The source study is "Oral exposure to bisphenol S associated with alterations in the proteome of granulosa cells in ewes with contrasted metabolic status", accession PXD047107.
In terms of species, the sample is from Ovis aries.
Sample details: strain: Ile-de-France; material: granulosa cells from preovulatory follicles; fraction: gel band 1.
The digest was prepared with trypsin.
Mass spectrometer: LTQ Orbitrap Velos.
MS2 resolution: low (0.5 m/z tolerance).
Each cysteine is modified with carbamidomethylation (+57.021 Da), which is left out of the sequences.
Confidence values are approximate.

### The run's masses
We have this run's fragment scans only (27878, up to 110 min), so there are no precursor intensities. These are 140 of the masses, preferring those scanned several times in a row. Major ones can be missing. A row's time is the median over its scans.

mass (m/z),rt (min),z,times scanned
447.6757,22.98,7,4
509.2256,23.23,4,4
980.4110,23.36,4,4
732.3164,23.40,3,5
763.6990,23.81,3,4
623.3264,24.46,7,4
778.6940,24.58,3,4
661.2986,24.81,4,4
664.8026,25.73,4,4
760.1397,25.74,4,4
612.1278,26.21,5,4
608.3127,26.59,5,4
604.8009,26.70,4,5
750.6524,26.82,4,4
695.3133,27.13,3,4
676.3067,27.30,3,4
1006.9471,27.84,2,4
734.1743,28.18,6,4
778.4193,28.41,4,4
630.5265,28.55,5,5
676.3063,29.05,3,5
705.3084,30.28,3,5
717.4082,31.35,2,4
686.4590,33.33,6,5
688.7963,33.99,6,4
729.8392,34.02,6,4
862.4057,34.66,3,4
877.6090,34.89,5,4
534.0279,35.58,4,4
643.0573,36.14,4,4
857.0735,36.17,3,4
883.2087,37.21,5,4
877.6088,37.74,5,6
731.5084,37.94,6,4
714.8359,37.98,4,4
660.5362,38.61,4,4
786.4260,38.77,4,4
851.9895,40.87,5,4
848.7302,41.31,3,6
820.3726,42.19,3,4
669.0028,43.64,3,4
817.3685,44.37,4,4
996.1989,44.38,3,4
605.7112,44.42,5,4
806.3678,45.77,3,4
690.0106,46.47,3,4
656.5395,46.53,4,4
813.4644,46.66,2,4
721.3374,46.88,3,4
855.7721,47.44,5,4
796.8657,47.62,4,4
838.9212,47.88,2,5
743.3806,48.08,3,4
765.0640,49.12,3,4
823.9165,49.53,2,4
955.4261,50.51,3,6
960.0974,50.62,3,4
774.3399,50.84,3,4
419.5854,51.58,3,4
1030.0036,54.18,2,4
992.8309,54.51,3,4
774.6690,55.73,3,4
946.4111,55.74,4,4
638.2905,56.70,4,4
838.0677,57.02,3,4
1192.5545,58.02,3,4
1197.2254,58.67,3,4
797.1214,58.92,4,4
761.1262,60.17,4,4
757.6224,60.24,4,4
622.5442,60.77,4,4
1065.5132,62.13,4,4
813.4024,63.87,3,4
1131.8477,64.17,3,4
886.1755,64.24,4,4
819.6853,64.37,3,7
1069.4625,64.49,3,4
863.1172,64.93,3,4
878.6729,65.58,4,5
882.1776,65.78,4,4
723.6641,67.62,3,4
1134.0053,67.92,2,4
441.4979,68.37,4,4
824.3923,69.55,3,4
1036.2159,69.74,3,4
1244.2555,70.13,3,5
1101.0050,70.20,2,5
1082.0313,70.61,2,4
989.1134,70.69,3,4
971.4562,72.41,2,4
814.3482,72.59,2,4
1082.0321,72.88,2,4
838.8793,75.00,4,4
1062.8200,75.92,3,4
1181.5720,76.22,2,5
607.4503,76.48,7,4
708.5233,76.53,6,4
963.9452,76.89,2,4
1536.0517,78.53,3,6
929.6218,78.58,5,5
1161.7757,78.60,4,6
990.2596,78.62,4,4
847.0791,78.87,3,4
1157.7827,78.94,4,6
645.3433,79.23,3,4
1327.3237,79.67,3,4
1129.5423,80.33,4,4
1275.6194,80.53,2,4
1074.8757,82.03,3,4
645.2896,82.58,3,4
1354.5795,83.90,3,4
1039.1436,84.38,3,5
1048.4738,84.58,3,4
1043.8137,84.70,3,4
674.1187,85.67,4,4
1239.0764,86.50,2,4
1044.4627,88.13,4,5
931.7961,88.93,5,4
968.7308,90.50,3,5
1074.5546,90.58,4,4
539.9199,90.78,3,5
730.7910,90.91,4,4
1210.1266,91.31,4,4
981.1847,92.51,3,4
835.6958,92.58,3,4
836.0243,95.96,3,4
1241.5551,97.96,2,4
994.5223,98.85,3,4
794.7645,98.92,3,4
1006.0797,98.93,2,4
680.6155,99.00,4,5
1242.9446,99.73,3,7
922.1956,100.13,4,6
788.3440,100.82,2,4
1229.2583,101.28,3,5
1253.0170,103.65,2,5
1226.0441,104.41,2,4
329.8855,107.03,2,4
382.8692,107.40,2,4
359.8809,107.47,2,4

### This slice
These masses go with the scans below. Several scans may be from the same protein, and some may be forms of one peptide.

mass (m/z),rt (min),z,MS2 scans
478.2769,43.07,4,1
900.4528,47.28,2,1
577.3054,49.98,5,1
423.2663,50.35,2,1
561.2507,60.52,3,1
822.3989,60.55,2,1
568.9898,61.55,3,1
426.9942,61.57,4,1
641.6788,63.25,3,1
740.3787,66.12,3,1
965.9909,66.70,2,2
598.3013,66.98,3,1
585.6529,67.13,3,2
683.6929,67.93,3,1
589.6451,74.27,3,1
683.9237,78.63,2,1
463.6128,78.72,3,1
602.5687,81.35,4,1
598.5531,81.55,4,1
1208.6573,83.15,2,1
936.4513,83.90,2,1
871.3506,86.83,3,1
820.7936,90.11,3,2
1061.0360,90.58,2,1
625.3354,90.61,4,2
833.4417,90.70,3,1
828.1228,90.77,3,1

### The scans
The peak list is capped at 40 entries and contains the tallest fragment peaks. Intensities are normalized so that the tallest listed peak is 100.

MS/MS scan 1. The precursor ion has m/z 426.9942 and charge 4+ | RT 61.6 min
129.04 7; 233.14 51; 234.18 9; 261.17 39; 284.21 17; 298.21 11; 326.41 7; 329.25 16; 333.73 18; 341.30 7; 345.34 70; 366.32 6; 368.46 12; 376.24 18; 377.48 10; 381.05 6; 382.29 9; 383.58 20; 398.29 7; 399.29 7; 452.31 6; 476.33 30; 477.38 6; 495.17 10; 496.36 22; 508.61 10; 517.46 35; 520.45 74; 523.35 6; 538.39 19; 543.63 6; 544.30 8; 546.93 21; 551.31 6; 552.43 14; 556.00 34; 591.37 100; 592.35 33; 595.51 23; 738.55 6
Identified fragments: 538.39 (y4) | 326.41 (y5^2) | 520.45 (y8^2) | 556.00 (y9^2) | 382.29 (b4) | 496.36 (b5) | 595.51 (b6) | 298.21 (b6^2) | 333.73 (b7^2) | 546.93 (y9-H2O^2) | 368.46 (b8-H2O^2)
Call: KPGVNVASDWIIHLR
Confidence in the match: firm

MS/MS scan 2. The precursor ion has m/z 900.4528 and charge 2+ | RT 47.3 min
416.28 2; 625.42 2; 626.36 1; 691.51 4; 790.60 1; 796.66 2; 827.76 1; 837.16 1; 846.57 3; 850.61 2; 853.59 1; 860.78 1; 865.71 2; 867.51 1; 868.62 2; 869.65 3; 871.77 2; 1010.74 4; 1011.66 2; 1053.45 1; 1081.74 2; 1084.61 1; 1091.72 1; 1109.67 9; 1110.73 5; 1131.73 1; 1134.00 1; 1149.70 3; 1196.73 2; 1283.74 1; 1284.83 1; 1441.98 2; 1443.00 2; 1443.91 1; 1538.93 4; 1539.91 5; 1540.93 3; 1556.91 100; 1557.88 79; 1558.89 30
Identified fragments: 691.51 (y7) | 1010.74 (b9) | 1109.67 (b10) | 1196.73 (b11) | 1556.91 (b15) | 1538.93 (b15-H2O) | 1539.91 (b15-NH3) | 869.65 (a8) | 1081.74 (a10) | 1011.66 (b9 iso1) | 1110.73 (b10 iso1) | 1540.93 (b15-NH3 iso1) | 1557.88 (b15 iso1)
Call: RFSFSGNTLVSSSADPK
Confidence in the match: firm

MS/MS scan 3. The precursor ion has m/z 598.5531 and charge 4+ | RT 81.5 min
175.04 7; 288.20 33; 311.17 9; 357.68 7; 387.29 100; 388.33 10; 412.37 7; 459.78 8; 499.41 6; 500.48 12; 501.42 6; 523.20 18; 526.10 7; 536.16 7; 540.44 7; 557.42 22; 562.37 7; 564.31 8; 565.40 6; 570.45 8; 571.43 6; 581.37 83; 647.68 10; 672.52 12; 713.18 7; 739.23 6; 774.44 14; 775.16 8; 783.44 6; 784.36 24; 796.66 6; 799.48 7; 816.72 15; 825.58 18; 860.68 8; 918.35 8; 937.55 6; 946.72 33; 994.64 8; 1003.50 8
Identified fragments: 175.04 (y1) | 288.20 (y2) | 387.29 (y3) | 500.48 (y4) | 557.42 (y5) | 672.52 (y6) | 799.48 (b7) | 739.23 (b12^2) | 774.44 (b13^2) | 860.68 (b15^2) | 918.35 (b16^2) | 946.72 (b17^2) | 540.44 (y5-NH3) | 562.37 (b5-NH3) | 937.55 (b17-H2O^2) | 816.72 (y15-H2O^2 or b14-NH3^2) | 388.33 (y3 iso1)
Call: DVHNIYGFYVHMATADGLVLR
Confidence in the match: firm

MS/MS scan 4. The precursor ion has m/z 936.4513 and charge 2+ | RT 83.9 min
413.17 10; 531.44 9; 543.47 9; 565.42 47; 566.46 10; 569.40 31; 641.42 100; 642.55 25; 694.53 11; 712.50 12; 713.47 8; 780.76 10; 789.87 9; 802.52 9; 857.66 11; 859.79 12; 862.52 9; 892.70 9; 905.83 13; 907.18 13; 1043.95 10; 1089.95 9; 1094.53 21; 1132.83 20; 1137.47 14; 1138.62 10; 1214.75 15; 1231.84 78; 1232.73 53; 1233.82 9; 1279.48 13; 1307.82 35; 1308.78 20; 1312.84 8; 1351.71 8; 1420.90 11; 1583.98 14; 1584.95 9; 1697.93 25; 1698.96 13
Identified fragments: 565.42 (y4) | 694.53 (y5) | 857.66 (y6) | 1132.83 (y8) | 1231.84 (y9) | 641.42 (b5) | 1307.82 (b10) | 1420.90 (b11) | 1583.98 (b12) | 1697.93 (b13) | 1214.75 (y9-NH3) | 1351.71 (y10-NH3) | 712.50 (a6) | 566.46 (y4 iso1) | 642.55 (b5 iso1) | 1232.73 (y9 iso1) | 1308.78 (b10 iso1) | 1584.95 (b12 iso1) | 1698.96 (b13 iso1)
Call: LYNLDVFQYELYNR and a sodium ion in place of a proton (+21.982 Da), position not fixed by the fragments
Confidence in the match: good

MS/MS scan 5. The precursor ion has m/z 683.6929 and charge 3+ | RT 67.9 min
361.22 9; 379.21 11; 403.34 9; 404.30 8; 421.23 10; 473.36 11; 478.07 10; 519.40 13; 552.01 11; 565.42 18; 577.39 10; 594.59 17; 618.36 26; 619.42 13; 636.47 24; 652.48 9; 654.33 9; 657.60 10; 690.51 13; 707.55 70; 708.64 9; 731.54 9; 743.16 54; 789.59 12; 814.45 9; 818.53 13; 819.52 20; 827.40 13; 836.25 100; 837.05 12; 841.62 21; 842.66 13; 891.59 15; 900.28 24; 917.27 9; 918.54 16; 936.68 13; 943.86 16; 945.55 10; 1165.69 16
Identified fragments: 403.34 (y3) | 841.62 (y7) | 478.07 (y8^2) | 707.55 (y13^2) | 743.16 (y14^2) | 836.25 (y15^2) | 900.28 (y16^2) | 943.86 (y17^2) | 379.21 (b3) | 565.42 (b4) | 636.47 (b5) | 936.68 (y8-H2O) | 361.22 (b3-H2O) | 618.36 (b5-H2O) | 619.42 (b5-H2O iso1) | 842.66 (y7 iso1)
Call: YSQWAGSVTDLPEVIKQK
Confidence in the match: good

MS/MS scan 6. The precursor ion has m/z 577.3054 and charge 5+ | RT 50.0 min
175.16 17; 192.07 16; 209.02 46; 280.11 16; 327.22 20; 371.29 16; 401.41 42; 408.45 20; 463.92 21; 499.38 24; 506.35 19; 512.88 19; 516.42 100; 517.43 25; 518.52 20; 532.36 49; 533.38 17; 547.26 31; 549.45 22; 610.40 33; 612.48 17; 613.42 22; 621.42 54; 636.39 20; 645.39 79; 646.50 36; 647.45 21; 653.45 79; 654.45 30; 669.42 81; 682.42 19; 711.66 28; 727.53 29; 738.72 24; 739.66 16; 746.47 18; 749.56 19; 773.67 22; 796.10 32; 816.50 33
Identified fragments: 175.16 (y1) | 401.41 (y3) | 516.42 (y4) | 653.45 (y5) | 327.22 (y5^2) | 816.50 (y6) | 621.42 (y10^2) | 280.11 (b3) | 645.39 (b6) | 746.47 (b7) | 499.38 (y4-NH3) | 636.39 (y5-NH3) | 209.02 (b2 or b4^2) | 517.43 (y4 iso1) | 646.50 (b6 iso1) | 654.45 (y5 iso1)
Call: AHAHLDTGRREPWLLPSQYHDIIR isolated at M+1
Confidence in the match: good

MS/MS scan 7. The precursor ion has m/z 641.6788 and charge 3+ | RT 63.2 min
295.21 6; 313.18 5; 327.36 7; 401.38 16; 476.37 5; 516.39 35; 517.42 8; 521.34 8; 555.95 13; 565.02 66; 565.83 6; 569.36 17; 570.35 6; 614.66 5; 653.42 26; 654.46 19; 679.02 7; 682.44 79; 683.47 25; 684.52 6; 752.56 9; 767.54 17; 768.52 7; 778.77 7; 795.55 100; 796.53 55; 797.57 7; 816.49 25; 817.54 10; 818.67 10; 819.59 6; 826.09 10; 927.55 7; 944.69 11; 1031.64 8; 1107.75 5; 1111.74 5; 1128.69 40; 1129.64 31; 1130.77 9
Identified fragments: 401.38 (y3) | 516.39 (y4) | 653.42 (y5) | 327.36 (y5^2) | 816.49 (y6) | 944.69 (y7) | 1031.64 (y8) | 1128.69 (y9) | 565.02 (y9^2) | 569.36 (b4) | 682.44 (b5) | 795.55 (b6) | 1107.75 (b9) | 818.67 (b13^2) | 927.55 (y7-NH3) | 555.95 (y9-H2O^2) | 767.54 (a6) | 517.42 (y4 iso1) | 570.35 (b4 iso1) | 683.47 (b5 iso1) | 796.53 (b6 iso1) | 817.54 (y6 iso1) | 1129.64 (y9 iso1)
Call: REPWLLPSQYHDIIR
Confidence in the match: firm

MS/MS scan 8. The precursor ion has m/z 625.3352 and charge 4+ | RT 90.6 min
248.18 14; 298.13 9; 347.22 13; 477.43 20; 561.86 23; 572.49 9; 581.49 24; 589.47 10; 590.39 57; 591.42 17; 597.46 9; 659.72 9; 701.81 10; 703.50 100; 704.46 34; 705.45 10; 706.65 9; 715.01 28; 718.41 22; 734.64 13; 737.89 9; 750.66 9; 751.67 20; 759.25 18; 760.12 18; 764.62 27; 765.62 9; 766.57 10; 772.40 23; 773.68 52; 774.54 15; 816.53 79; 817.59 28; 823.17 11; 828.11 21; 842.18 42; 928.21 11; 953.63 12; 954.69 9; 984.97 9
Identified fragments: 248.18 (y2) | 347.22 (y3) | 590.39 (y5) | 703.50 (y6) | 816.53 (y7) | 953.63 (y8) | 477.43 (y8^2) | 823.17 (y15^2) | 734.64 (y20^3) | 772.40 (y21^3) | 581.49 (b11^2) | 773.68 (b15^2) | 842.18 (b16^2) | 715.01 (b14-H2O^2) | 764.62 (b15-H2O^2) | 591.42 (y5 iso1) | 704.46 (y6 iso1) | 817.59 (y7 iso1) | 954.69 (y8 iso1)
Call: ALLDSLQLGPDALTVHLLNEVTK and a calcium ion in place of two protons (+37.947 Da), position not fixed by the fragments
Confidence in the match: tentative

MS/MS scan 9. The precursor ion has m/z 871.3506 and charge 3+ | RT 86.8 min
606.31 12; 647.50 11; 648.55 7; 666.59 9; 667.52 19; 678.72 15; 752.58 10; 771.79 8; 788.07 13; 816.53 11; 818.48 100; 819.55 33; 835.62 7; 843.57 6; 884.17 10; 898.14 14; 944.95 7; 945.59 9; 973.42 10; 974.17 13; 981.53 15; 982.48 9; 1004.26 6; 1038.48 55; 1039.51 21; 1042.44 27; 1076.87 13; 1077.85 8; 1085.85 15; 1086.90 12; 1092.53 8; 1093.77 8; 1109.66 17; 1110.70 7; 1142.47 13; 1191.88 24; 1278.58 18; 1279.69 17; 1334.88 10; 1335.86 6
Identified fragments: none
Call: no confident match

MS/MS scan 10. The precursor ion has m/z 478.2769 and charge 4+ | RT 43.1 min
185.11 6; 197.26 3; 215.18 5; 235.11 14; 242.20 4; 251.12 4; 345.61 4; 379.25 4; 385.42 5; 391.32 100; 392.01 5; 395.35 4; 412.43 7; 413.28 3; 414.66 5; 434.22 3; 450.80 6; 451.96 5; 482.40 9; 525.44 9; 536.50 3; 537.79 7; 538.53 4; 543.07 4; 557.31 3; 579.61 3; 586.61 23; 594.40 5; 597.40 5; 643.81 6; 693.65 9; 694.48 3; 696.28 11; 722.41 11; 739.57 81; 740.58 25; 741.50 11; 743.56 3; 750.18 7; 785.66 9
Identified fragments: 482.40 (y4) | 597.40 (y5) | 696.28 (y6) | 537.79 (y9^2) | 586.61 (y10^2) | 391.32 (y10^3) | 693.65 (y12^2) | 785.66 (y14^2) | 242.20 (b2) | 412.43 (b4) | 525.44 (b5) | 739.57 (b7) | 740.58 (b7 iso1)
Call: KLVAIVDPHIKVDSGYR
Confidence in the match: firm

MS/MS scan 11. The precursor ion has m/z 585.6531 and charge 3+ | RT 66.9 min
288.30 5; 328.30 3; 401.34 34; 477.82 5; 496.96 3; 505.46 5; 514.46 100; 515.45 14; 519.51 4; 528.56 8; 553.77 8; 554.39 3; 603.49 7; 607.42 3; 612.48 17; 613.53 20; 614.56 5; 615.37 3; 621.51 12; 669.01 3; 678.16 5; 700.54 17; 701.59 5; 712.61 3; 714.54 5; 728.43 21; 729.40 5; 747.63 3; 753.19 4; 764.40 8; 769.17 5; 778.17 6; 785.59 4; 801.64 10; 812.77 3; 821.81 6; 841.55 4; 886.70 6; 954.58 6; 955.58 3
Identified fragments: 288.30 (y2) | 401.34 (y3) | 514.46 (y4) | 613.53 (y5) | 700.54 (y6) | 801.64 (y7) | 778.17 (y13^2) | 728.43 (b6) | 954.58 (b8) | 477.82 (b8^2) | 528.56 (b9^2) | 621.51 (b11^2) | 678.16 (b12^2) | 612.48 (b11-H2O^2) | 515.45 (y4 iso1) | 614.56 (y5 iso1) | 701.59 (y6 iso1) | 729.40 (b6 iso1) | 955.58 (b8 iso1)
Call: LSFQHDPETSVLILR
Confidence in the match: firm

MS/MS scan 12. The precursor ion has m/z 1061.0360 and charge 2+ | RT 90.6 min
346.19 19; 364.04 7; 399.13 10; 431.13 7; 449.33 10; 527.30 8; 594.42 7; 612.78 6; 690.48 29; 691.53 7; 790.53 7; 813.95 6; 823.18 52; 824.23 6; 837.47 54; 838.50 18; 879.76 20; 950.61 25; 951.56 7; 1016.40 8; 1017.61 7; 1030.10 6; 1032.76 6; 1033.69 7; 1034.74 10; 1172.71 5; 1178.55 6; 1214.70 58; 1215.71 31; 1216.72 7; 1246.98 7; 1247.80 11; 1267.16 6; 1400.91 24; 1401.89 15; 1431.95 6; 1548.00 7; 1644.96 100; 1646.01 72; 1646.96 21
Identified fragments: 399.13 (y3) | 527.30 (y4) | 690.48 (y5) | 837.47 (y6) | 950.61 (y7) | 1214.70 (y9) | 1400.91 (y10) | 1548.00 (y11) | 1644.96 (y12) | 823.18 (y12^2) | 1431.95 (b11) | 1033.69 (y8-H2O) | 1034.74 (y8-NH3) | 346.19 (b3-H2O) | 449.33 (a4) | 879.76 (y13^2 or a7) | 691.53 (y5 iso1) | 838.50 (y6 iso1) | 951.56 (y7 iso1) | 1215.71 (y9 iso1) | 1401.89 (y10 iso1) | 1646.01 (y12 iso1)
Call: YSLLPFWYTLFYQSHR
Confidence in the match: firm

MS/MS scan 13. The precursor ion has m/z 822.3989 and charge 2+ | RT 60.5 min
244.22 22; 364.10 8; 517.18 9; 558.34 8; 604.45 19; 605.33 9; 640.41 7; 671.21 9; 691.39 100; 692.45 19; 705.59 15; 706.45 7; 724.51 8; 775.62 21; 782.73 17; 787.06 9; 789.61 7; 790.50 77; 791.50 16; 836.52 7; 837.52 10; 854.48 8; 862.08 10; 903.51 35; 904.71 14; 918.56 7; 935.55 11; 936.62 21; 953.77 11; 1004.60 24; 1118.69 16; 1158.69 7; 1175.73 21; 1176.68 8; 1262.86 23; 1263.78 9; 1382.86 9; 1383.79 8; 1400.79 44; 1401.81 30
Compared with scan 2, this peptide measures about 156.11 Da lighter. The peaks in common include scan 2's y7. Shifted by that mass: scan 2's b9 to 854.48 (b8 here), b15 to 1400.79 (b14 here).
Identified fragments: 244.22 (y2) | 604.45 (y6) | 691.39 (y7) | 790.50 (y8) | 903.51 (y9) | 1004.60 (y10) | 1118.69 (y11) | 1175.73 (y12) | 1262.86 (y13) | 705.59 (y14^2) | 640.41 (b6) | 854.48 (b8) | 1400.79 (b14) | 1158.69 (y12-NH3) | 724.51 (b7-NH3) | 836.52 (b8-H2O) | 837.52 (b8-NH3) | 935.55 (b9-H2O) | 936.62 (b9-NH3) | 1382.86 (b14-H2O) | 605.33 (y6 iso1) | 692.45 (y7 iso1) | 791.50 (y8 iso1) | 904.71 (y9 iso1) | 1176.68 (y12 iso1) | 1263.78 (y13 iso1) | 1383.79 (b14-H2O iso1) | 1401.81 (b14 iso1)
Call: FSFSGNTLVSSSADPK
Confidence in the match: firm

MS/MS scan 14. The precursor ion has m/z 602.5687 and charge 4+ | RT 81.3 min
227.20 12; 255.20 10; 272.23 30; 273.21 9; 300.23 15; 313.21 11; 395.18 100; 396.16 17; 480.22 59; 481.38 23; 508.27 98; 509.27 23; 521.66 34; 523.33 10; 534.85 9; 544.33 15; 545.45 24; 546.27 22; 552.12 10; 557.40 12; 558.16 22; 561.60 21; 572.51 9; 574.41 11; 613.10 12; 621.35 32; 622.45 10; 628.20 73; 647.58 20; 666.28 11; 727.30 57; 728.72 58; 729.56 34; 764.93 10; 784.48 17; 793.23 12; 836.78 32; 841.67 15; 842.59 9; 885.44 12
Identified fragments: 544.33 (y5) | 521.66 (y9^2) | 647.58 (y11^2) | 728.72 (y12^2) | 793.23 (y13^2) | 836.78 (y14^2) | 885.44 (y15^2) | 628.20 (y16^3) | 227.20 (b2) | 395.18 (b3-H2O) | 508.27 (b4-H2O) | 621.35 (b5-H2O) | 558.16 (y14^3 or b9^2) | 396.16 (b3-H2O iso1) | 509.27 (b4-H2O iso1) | 622.45 (b5-H2O iso1)
Call: EPWLLPSQYHDIIRDALGQR
Confidence in the match: good

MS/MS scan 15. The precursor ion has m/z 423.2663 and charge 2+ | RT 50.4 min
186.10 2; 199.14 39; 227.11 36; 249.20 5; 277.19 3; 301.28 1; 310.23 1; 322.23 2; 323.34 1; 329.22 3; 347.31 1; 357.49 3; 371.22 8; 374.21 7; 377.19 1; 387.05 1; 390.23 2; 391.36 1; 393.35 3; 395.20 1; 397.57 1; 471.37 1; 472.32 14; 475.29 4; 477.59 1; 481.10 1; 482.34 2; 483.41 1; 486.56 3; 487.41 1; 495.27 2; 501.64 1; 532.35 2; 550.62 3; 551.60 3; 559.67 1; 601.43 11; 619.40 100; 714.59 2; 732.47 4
Identified fragments: 371.22 (y3) | 472.32 (y4) | 619.40 (y5) | 732.47 (y6) | 227.11 (b2) | 374.21 (b3) | 475.29 (b4) | 601.43 (y5-H2O) | 199.14 (a2)
Call: ILFTPVR
Confidence in the match: good

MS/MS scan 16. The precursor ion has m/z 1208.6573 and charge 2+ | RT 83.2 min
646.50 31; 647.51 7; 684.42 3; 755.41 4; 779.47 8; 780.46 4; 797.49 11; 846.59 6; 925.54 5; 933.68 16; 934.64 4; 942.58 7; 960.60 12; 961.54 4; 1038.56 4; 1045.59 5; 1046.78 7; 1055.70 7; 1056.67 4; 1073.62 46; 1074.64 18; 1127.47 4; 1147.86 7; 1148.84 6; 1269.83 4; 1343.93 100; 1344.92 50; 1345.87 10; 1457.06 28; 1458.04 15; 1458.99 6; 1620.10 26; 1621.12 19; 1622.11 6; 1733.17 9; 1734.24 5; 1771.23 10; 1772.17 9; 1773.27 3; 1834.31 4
Identified fragments: 646.50 (y5) | 846.59 (y7) | 933.68 (y8) | 1046.78 (y9) | 1147.86 (y10) | 1343.93 (y12) | 1457.06 (y13) | 1620.10 (y14) | 1733.17 (y15) | 1834.31 (y16) | 1127.47 (y20^2) | 684.42 (b6) | 797.49 (b7) | 960.60 (b8) | 1073.62 (b9) | 1269.83 (b11) | 1771.23 (b16) | 779.47 (b7-H2O) | 942.58 (b8-H2O) | 1055.70 (b9-H2O) | 1045.59 (a9) | 647.51 (y5 iso1) | 934.64 (y8 iso1) | 961.54 (b8 iso1) | 1074.64 (b9 iso1) | 1148.84 (y10 iso1) | 1344.92 (y12 iso1) | 1458.04 (y13 iso1) | 1621.12 (y14 iso1) | 1734.24 (y15 iso1) | 1772.17 (b16 iso1)
Call: YHGPQTLYLPVTLSSIPVFQR
Confidence in the match: firm

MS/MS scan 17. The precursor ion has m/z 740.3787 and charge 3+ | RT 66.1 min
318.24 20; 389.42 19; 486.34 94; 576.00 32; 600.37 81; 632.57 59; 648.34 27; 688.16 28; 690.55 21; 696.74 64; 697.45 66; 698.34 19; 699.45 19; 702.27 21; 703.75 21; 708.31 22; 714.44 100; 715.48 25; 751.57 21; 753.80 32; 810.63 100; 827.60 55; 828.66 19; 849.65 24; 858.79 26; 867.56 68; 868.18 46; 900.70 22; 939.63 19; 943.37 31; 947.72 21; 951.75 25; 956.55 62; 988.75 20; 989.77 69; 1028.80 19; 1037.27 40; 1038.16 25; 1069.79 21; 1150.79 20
Identified fragments: 318.24 (y3) | 389.42 (y4) | 486.34 (y5) | 600.37 (y6) | 714.44 (y7) | 827.60 (y8) | 956.55 (y9) | 576.00 (b12^2) | 632.57 (b13^2) | 753.80 (b15^2) | 810.63 (b16^2) | 867.56 (b17^2) | 951.75 (b19^2) | 1037.27 (b21^2) | 688.16 (b14-H2O^2) | 696.74 (b14^2 or y20-H2O^3) | 715.48 (y7 iso1) | 828.66 (y8 iso1)
Call: GGRPGFSAGLSYLELNNPAGNK
Confidence in the match: good

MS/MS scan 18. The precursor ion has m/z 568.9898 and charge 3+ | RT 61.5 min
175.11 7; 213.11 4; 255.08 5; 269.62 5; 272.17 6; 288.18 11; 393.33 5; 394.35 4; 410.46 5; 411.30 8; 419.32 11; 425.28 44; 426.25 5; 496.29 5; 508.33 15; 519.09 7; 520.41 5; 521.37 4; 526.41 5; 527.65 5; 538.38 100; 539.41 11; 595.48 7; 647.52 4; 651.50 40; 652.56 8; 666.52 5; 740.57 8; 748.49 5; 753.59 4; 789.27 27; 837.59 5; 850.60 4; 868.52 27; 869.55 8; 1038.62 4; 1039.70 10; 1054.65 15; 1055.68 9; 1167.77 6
The same neutral mass as scan 1, at another charge and at about the same time. Shared peaks include that scan's b5, b6 and y4.
Identified fragments: 175.11 (y1) | 288.18 (y2) | 425.28 (y3) | 213.11 (y3^2) | 538.38 (y4) | 651.50 (y5) | 837.59 (y6) | 419.32 (y6^2) | 1039.70 (y8) | 740.57 (y13^2) | 789.27 (y14^2) | 526.41 (y14^3) | 496.29 (b5) | 595.48 (b6) | 666.52 (b7) | 753.59 (b8) | 868.52 (b9) | 1054.65 (b10) | 1167.77 (b11) | 850.60 (b9-H2O) | 426.25 (y3 iso1) | 539.41 (y4 iso1) | 652.56 (y5 iso1) | 869.55 (b9 iso1) | 1055.68 (b10 iso1)
Call: KPGVNVASDWIIHLR
Confidence in the match: firm

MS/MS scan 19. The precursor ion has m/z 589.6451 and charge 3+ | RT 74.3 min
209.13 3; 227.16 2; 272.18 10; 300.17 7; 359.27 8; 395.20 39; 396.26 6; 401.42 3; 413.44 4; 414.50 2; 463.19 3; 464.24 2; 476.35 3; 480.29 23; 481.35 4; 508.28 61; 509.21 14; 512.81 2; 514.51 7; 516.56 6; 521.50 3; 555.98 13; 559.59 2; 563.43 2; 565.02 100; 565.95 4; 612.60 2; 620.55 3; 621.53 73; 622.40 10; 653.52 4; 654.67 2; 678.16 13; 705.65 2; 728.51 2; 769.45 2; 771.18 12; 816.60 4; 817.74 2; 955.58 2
Relative to scan 7, this peptide measures about 156.10 Da lighter. Shared peaks include that scan's y3, y5, y6 and y9^2. Moved by the same mass: that scan's b4 to 413.44 (b3 here).
Identified fragments: 401.42 (y3) | 653.52 (y5) | 816.60 (y6) | 565.02 (y9^2) | 621.53 (y10^2) | 678.16 (y11^2) | 771.18 (y12^2) | 514.51 (y12^3) | 413.44 (b3) | 476.35 (b8^2) | 555.98 (y9-H2O^2) | 209.13 (b2-H2O) | 395.20 (b3-H2O) | 396.26 (b3-H2O iso1) | 817.74 (y6 iso1)
Call: EPWLLPSQYHDIIR
Confidence in the match: firm

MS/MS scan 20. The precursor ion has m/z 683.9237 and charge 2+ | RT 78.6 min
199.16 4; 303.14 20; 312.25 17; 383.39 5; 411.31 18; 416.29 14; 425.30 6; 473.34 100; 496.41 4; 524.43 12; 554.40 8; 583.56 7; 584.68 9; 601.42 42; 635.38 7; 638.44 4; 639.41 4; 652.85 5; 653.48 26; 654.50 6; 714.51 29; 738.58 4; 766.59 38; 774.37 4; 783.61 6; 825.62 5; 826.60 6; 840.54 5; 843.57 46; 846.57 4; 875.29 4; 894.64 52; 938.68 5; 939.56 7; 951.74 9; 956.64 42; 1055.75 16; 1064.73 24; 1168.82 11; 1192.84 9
Identified fragments: 303.14 (y2) | 416.29 (y3) | 473.34 (y4) | 601.42 (y5) | 714.51 (y6) | 843.57 (y7) | 956.64 (y8) | 1055.75 (y9) | 1168.82 (y10) | 199.16 (b2) | 312.25 (b3) | 411.31 (b4) | 524.43 (b5) | 653.48 (b6) | 766.59 (b7) | 894.64 (b8) | 951.74 (b9) | 1064.73 (b10) | 1192.84 (b11) | 825.62 (y7-H2O) | 826.60 (y7-NH3) | 938.68 (y8-H2O) | 939.56 (y8-NH3) | 635.38 (b6-H2O) | 383.39 (a4) | 496.41 (a5) | 738.58 (a7) | 654.50 (b6 iso1)
Call: VVLVLELQGLQR
Confidence in the match: firm

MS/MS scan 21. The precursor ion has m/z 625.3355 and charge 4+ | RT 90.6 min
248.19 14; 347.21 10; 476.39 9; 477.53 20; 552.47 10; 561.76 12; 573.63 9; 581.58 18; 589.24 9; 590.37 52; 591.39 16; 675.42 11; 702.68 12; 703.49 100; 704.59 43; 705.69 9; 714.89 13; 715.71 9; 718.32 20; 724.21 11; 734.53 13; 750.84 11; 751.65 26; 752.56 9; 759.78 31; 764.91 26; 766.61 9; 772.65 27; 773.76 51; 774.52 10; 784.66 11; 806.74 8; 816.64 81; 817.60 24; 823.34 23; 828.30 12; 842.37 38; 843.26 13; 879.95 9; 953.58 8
Identified fragments: 248.19 (y2) | 347.21 (y3) | 476.39 (y4) | 590.37 (y5) | 703.49 (y6) | 816.64 (y7) | 953.58 (y8) | 477.53 (y8^2) | 823.34 (y15^2) | 879.95 (y16^2) | 581.58 (b11^2) | 724.21 (b14^2) | 773.76 (b15^2) | 842.37 (b16^2) | 714.89 (b14-H2O^2) | 591.39 (y5 iso1) | 704.59 (y6 iso1) | 817.60 (y7 iso1)
Call: ALLDSLQLGPDALTVHLLNEVTK with a calcium ion in place of two protons (+37.947 Da) (unlocalised)
Confidence in the match: tentative

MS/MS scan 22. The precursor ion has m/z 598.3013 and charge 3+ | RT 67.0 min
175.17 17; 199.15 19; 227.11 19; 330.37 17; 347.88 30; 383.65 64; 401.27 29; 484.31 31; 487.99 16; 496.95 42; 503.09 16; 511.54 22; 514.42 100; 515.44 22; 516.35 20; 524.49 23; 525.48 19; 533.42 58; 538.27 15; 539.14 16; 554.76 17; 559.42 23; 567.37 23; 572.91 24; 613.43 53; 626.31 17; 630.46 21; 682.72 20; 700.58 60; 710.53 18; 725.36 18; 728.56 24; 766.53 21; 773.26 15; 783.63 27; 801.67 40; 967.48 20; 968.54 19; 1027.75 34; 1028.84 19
Compared with scan 11, this peptide measures about 37.94 Da heavier. Recurring here: that scan's b6, y4, y6 and y7. Moved by the same mass, divided by the ion's charge: that scan's b8^2 to 496.95.
Identified fragments: 175.17 (y1) | 514.42 (y4) | 700.58 (y6) | 801.67 (y7) | 533.42 (y9^2) | 728.56 (b6) | 496.95 (b8^2) | 524.49 (y9-H2O^2) | 330.37 (b3-H2O) | 487.99 (b8-H2O^2) | 538.27 (b9-H2O^2) | 401.27 (y3 or y7^2) | 613.43 (y5 or b5) | 515.44 (y4 iso1)
Call: LSFQHDPETSVLILR and a calcium ion in place of two protons (+37.947 Da), position not fixed by the fragments
Confidence in the match: good

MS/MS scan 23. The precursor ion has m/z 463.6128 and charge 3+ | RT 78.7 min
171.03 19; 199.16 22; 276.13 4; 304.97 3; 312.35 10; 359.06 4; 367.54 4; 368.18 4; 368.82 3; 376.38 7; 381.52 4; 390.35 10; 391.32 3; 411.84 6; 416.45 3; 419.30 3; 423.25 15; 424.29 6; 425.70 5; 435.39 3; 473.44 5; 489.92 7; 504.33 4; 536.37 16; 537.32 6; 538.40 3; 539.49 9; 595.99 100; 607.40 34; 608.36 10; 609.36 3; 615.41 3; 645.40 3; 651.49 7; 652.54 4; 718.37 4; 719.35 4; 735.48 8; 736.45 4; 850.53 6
Identified fragments: none
Call: no confident match

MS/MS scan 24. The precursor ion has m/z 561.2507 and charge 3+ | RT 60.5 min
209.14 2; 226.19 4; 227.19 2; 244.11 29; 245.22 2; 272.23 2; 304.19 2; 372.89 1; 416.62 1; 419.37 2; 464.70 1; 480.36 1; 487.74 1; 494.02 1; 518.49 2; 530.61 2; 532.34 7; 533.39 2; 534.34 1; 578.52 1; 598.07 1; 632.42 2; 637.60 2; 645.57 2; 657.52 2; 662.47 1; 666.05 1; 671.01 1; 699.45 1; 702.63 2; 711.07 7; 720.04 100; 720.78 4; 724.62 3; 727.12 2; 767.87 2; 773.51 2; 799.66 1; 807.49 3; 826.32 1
Identified fragments: 244.11 (y2) | 724.62 (y14^2) | 720.04 (b14^2) | 226.19 (y2-H2O)
Call: FSFSGNTLVSSSADPK with a calcium ion in place of two protons (+37.947 Da); the site is not settled
Confidence in the match: tentative

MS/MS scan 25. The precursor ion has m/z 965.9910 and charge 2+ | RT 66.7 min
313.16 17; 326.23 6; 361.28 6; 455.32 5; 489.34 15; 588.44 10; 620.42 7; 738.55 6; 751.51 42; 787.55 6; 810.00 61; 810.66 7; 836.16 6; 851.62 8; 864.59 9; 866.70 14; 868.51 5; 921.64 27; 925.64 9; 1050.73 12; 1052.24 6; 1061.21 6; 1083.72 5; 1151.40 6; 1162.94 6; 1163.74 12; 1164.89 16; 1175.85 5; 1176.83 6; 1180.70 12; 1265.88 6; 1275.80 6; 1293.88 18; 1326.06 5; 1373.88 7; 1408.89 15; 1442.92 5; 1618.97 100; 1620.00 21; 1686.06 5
Identified fragments: 361.28 (y3) | 489.34 (y4) | 588.44 (y5) | 751.51 (y6) | 864.59 (y7) | 921.64 (y8) | 1050.73 (y9) | 1164.89 (y10) | 1293.88 (y11) | 1408.89 (y12) | 1618.97 (y14) | 810.00 (y14^2) | 866.70 (y15^2) | 313.16 (b3) | 1180.70 (b11) | 1442.92 (b13) | 1686.06 (b15) | 1275.80 (y11-H2O) | 620.42 (b6-H2O) | 1163.74 (b11-NH3) | 1620.00 (y14 iso1)
Call: QAIPLDENEGIYVQDVK
Confidence in the match: firm

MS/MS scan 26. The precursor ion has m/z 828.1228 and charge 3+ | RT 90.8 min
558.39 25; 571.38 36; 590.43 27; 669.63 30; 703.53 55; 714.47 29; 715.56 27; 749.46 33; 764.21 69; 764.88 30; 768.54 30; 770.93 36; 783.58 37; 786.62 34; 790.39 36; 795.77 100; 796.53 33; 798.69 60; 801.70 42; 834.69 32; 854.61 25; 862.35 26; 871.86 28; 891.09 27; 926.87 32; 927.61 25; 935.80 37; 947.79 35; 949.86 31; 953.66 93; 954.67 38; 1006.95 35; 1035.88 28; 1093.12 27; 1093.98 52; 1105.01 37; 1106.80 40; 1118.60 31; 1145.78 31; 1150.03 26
Identified fragments: 590.43 (y5) | 703.53 (y6) | 953.66 (y8) | 669.63 (y12^2) | 786.62 (y14^2) | 871.86 (y16^2) | 935.80 (y17^2) | 1035.88 (y19^2) | 1093.12 (y20^2) | 1150.03 (y21^2) | 854.61 (b8) | 1145.78 (b11) | 954.67 (y8 iso1)
Call: ALLDSLQLGPDALTVHLLNEVTK and a sodium ion in place of a proton (+21.982 Da), position not fixed by the fragments
Confidence in the match: good

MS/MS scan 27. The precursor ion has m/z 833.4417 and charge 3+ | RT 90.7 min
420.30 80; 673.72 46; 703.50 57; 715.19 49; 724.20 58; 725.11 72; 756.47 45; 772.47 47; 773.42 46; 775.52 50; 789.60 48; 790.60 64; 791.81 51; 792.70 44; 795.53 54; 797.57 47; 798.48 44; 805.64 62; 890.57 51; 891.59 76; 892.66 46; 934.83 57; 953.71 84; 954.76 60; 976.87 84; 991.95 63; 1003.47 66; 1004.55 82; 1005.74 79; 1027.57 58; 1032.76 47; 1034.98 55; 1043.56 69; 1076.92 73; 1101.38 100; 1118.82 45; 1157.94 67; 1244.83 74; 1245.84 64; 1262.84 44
Identified fragments: 703.50 (y6) | 953.71 (y8) | 775.52 (y14^2) | 1101.38 (y20^2) | 1157.94 (y21^2) | 673.72 (b13^2) | 724.20 (b14^2) | 1076.92 (b20^2) | 954.76 (y8 iso1)
Call: ALLDSLQLGPDALTVHLLNEVTK + a calcium ion in place of two protons (+37.947 Da) (site open)
Confidence in the match: tentative

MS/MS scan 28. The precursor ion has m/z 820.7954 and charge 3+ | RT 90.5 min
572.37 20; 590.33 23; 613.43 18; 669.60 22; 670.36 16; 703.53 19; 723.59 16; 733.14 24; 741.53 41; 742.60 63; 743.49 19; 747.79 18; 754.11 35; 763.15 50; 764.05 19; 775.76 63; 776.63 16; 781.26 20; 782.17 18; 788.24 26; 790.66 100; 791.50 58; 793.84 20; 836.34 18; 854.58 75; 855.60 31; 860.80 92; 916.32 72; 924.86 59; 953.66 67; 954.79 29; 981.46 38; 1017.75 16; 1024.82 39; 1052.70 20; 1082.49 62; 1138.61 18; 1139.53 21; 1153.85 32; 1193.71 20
Compared with scan 26, the neutral mass is about 21.98 Da lighter. The peaks in common include scan 26's b8, y5, y6, y8 and y12^2. Moved by the same mass, divided by the ion's charge: scan 26's y14^2 to 775.76, y16^2 to 860.80, y17^2 to 924.86, y19^2 to 1024.82, y20^2 to 1082.49.
Identified fragments: 590.33 (y5) | 703.53 (y6) | 953.66 (y8) | 1052.70 (y9) | 1153.85 (y10) | 669.60 (y12^2) | 775.76 (y14^2) | 860.80 (y16^2) | 924.86 (y17^2) | 981.46 (y18^2) | 1024.82 (y19^2) | 1082.49 (y20^2) | 1138.61 (y21^2) | 613.43 (b6) | 741.53 (b7) | 854.58 (b8) | 572.37 (y5-H2O) | 855.60 (b8 iso1) | 954.79 (y8 iso1)
Call: ALLDSLQLGPDALTVHLLNEVTK
Confidence in the match: firm

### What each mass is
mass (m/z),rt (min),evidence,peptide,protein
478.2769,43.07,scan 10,KLVAIVDPHIKVDSGYR,Neutral alpha-glucosidase AB (A0A835ZMS9)
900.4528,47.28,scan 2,RFSFSGNTLVSSSADPK,Neutral alpha-glucosidase AB (A0A835ZMS9)
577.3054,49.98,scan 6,AHAHLDTGRREPWLLPSQYHDIIR isolated at M+1,Neutral alpha-glucosidase AB (A0A835ZMS9)
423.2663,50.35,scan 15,ILFTPVR,Major vault protein (A0A835ZMR8)
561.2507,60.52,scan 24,FSFSGNTLVSSSADPK with a calcium ion in place of two protons (+37.947 Da); the site is not settled (only a guess),"Neutral alpha-glucosidase AB (A0A835ZMS9), if the peptide is right"
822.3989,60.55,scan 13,FSFSGNTLVSSSADPK,Neutral alpha-glucosidase AB (A0A835ZMS9)
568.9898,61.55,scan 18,KPGVNVASDWIIHLR,a variant or close relative of Neutral alpha-glucosidase AB (A0A835ZMS9)
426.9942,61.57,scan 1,KPGVNVASDWIIHLR,a variant or close relative of Neutral alpha-glucosidase AB (A0A835ZMS9)
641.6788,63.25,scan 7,REPWLLPSQYHDIIR,Neutral alpha-glucosidase AB (A0A835ZMS9)
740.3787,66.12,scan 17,GGRPGFSAGLSYLELNNPAGNK,Complement component C7 (A0A836CUA1)
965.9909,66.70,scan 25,QAIPLDENEGIYVQDVK,Major vault protein (A0A835ZMR8)
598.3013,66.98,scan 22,"LSFQHDPETSVLILR and a calcium ion in place of two protons (+37.947 Da), position not fixed by the fragments",Neutral alpha-glucosidase AB (A0A835ZMS9)
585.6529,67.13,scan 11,LSFQHDPETSVLILR,Neutral alpha-glucosidase AB (A0A835ZMS9)
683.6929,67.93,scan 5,YSQWAGSVTDLPEVIKQK,Complement component C7 (A0A836CUA1)
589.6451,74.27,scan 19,EPWLLPSQYHDIIR,Neutral alpha-glucosidase AB (A0A835ZMS9)
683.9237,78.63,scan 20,VVLVLELQGLQR,Neutral alpha-glucosidase AB (A0A835ZMS9)
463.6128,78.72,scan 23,unknown,-
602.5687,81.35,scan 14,EPWLLPSQYHDIIRDALGQR,Neutral alpha-glucosidase AB (A0A835ZMS9)
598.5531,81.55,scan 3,DVHNIYGFYVHMATADGLVLR,Neutral alpha-glucosidase AB (A0A835ZMS9)
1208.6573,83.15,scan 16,YHGPQTLYLPVTLSSIPVFQR,Neutral alpha-glucosidase AB (A0A835ZMS9)
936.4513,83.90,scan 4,"LYNLDVFQYELYNR and a sodium ion in place of a proton (+21.982 Da), position not fixed by the fragments",Neutral alpha-glucosidase AB (A0A835ZMS9)
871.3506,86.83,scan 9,unknown,-
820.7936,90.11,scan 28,ALLDSLQLGPDALTVHLLNEVTK,Neutral alpha-glucosidase AB (A0A835ZMS9)
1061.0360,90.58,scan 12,YSLLPFWYTLFYQSHR,Neutral alpha-glucosidase AB (A0A835ZMS9)
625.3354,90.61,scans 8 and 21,"ALLDSLQLGPDALTVHLLNEVTK plus a calcium ion in place of two protons (+37.947 Da), site not determined (only a guess)","Neutral alpha-glucosidase AB (A0A835ZMS9), if the peptide is right"
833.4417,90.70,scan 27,ALLDSLQLGPDALTVHLLNEVTK + a calcium ion in place of two protons (+37.947 Da) (site open) (only a guess),"Neutral alpha-glucosidase AB (A0A835ZMS9), if the peptide is right"
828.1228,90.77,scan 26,ALLDSLQLGPDALTVHLLNEVTK with a sodium ion in place of a proton (+21.982 Da) (unlocalised),Neutral alpha-glucosidase AB (A0A835ZMS9)

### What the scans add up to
- Scans 1, 2, 3, 4, 6, 7, 10, 11, 12, 13, 14, 16, 18, 19, 20, 22, 26 and 28: 15 peptides of Neutral alpha-glucosidase AB (JEQ12_011139, A0A835ZMS9) or of its close relatives. Scans 8, 21, 24 and 27 may belong here too.
- Scans 5 and 17: 2 peptides of Complement component C7 (JEQ12_006895, A0A836CUA1). These scans cover residues 379-400 and 403-420 of its 843 residues.
- Scans 15 and 25: 2 peptides of Major vault protein (JEQ12_012498, A0A835ZMR8). These scans cover residues 43-49 and 378-394 of its 890 residues.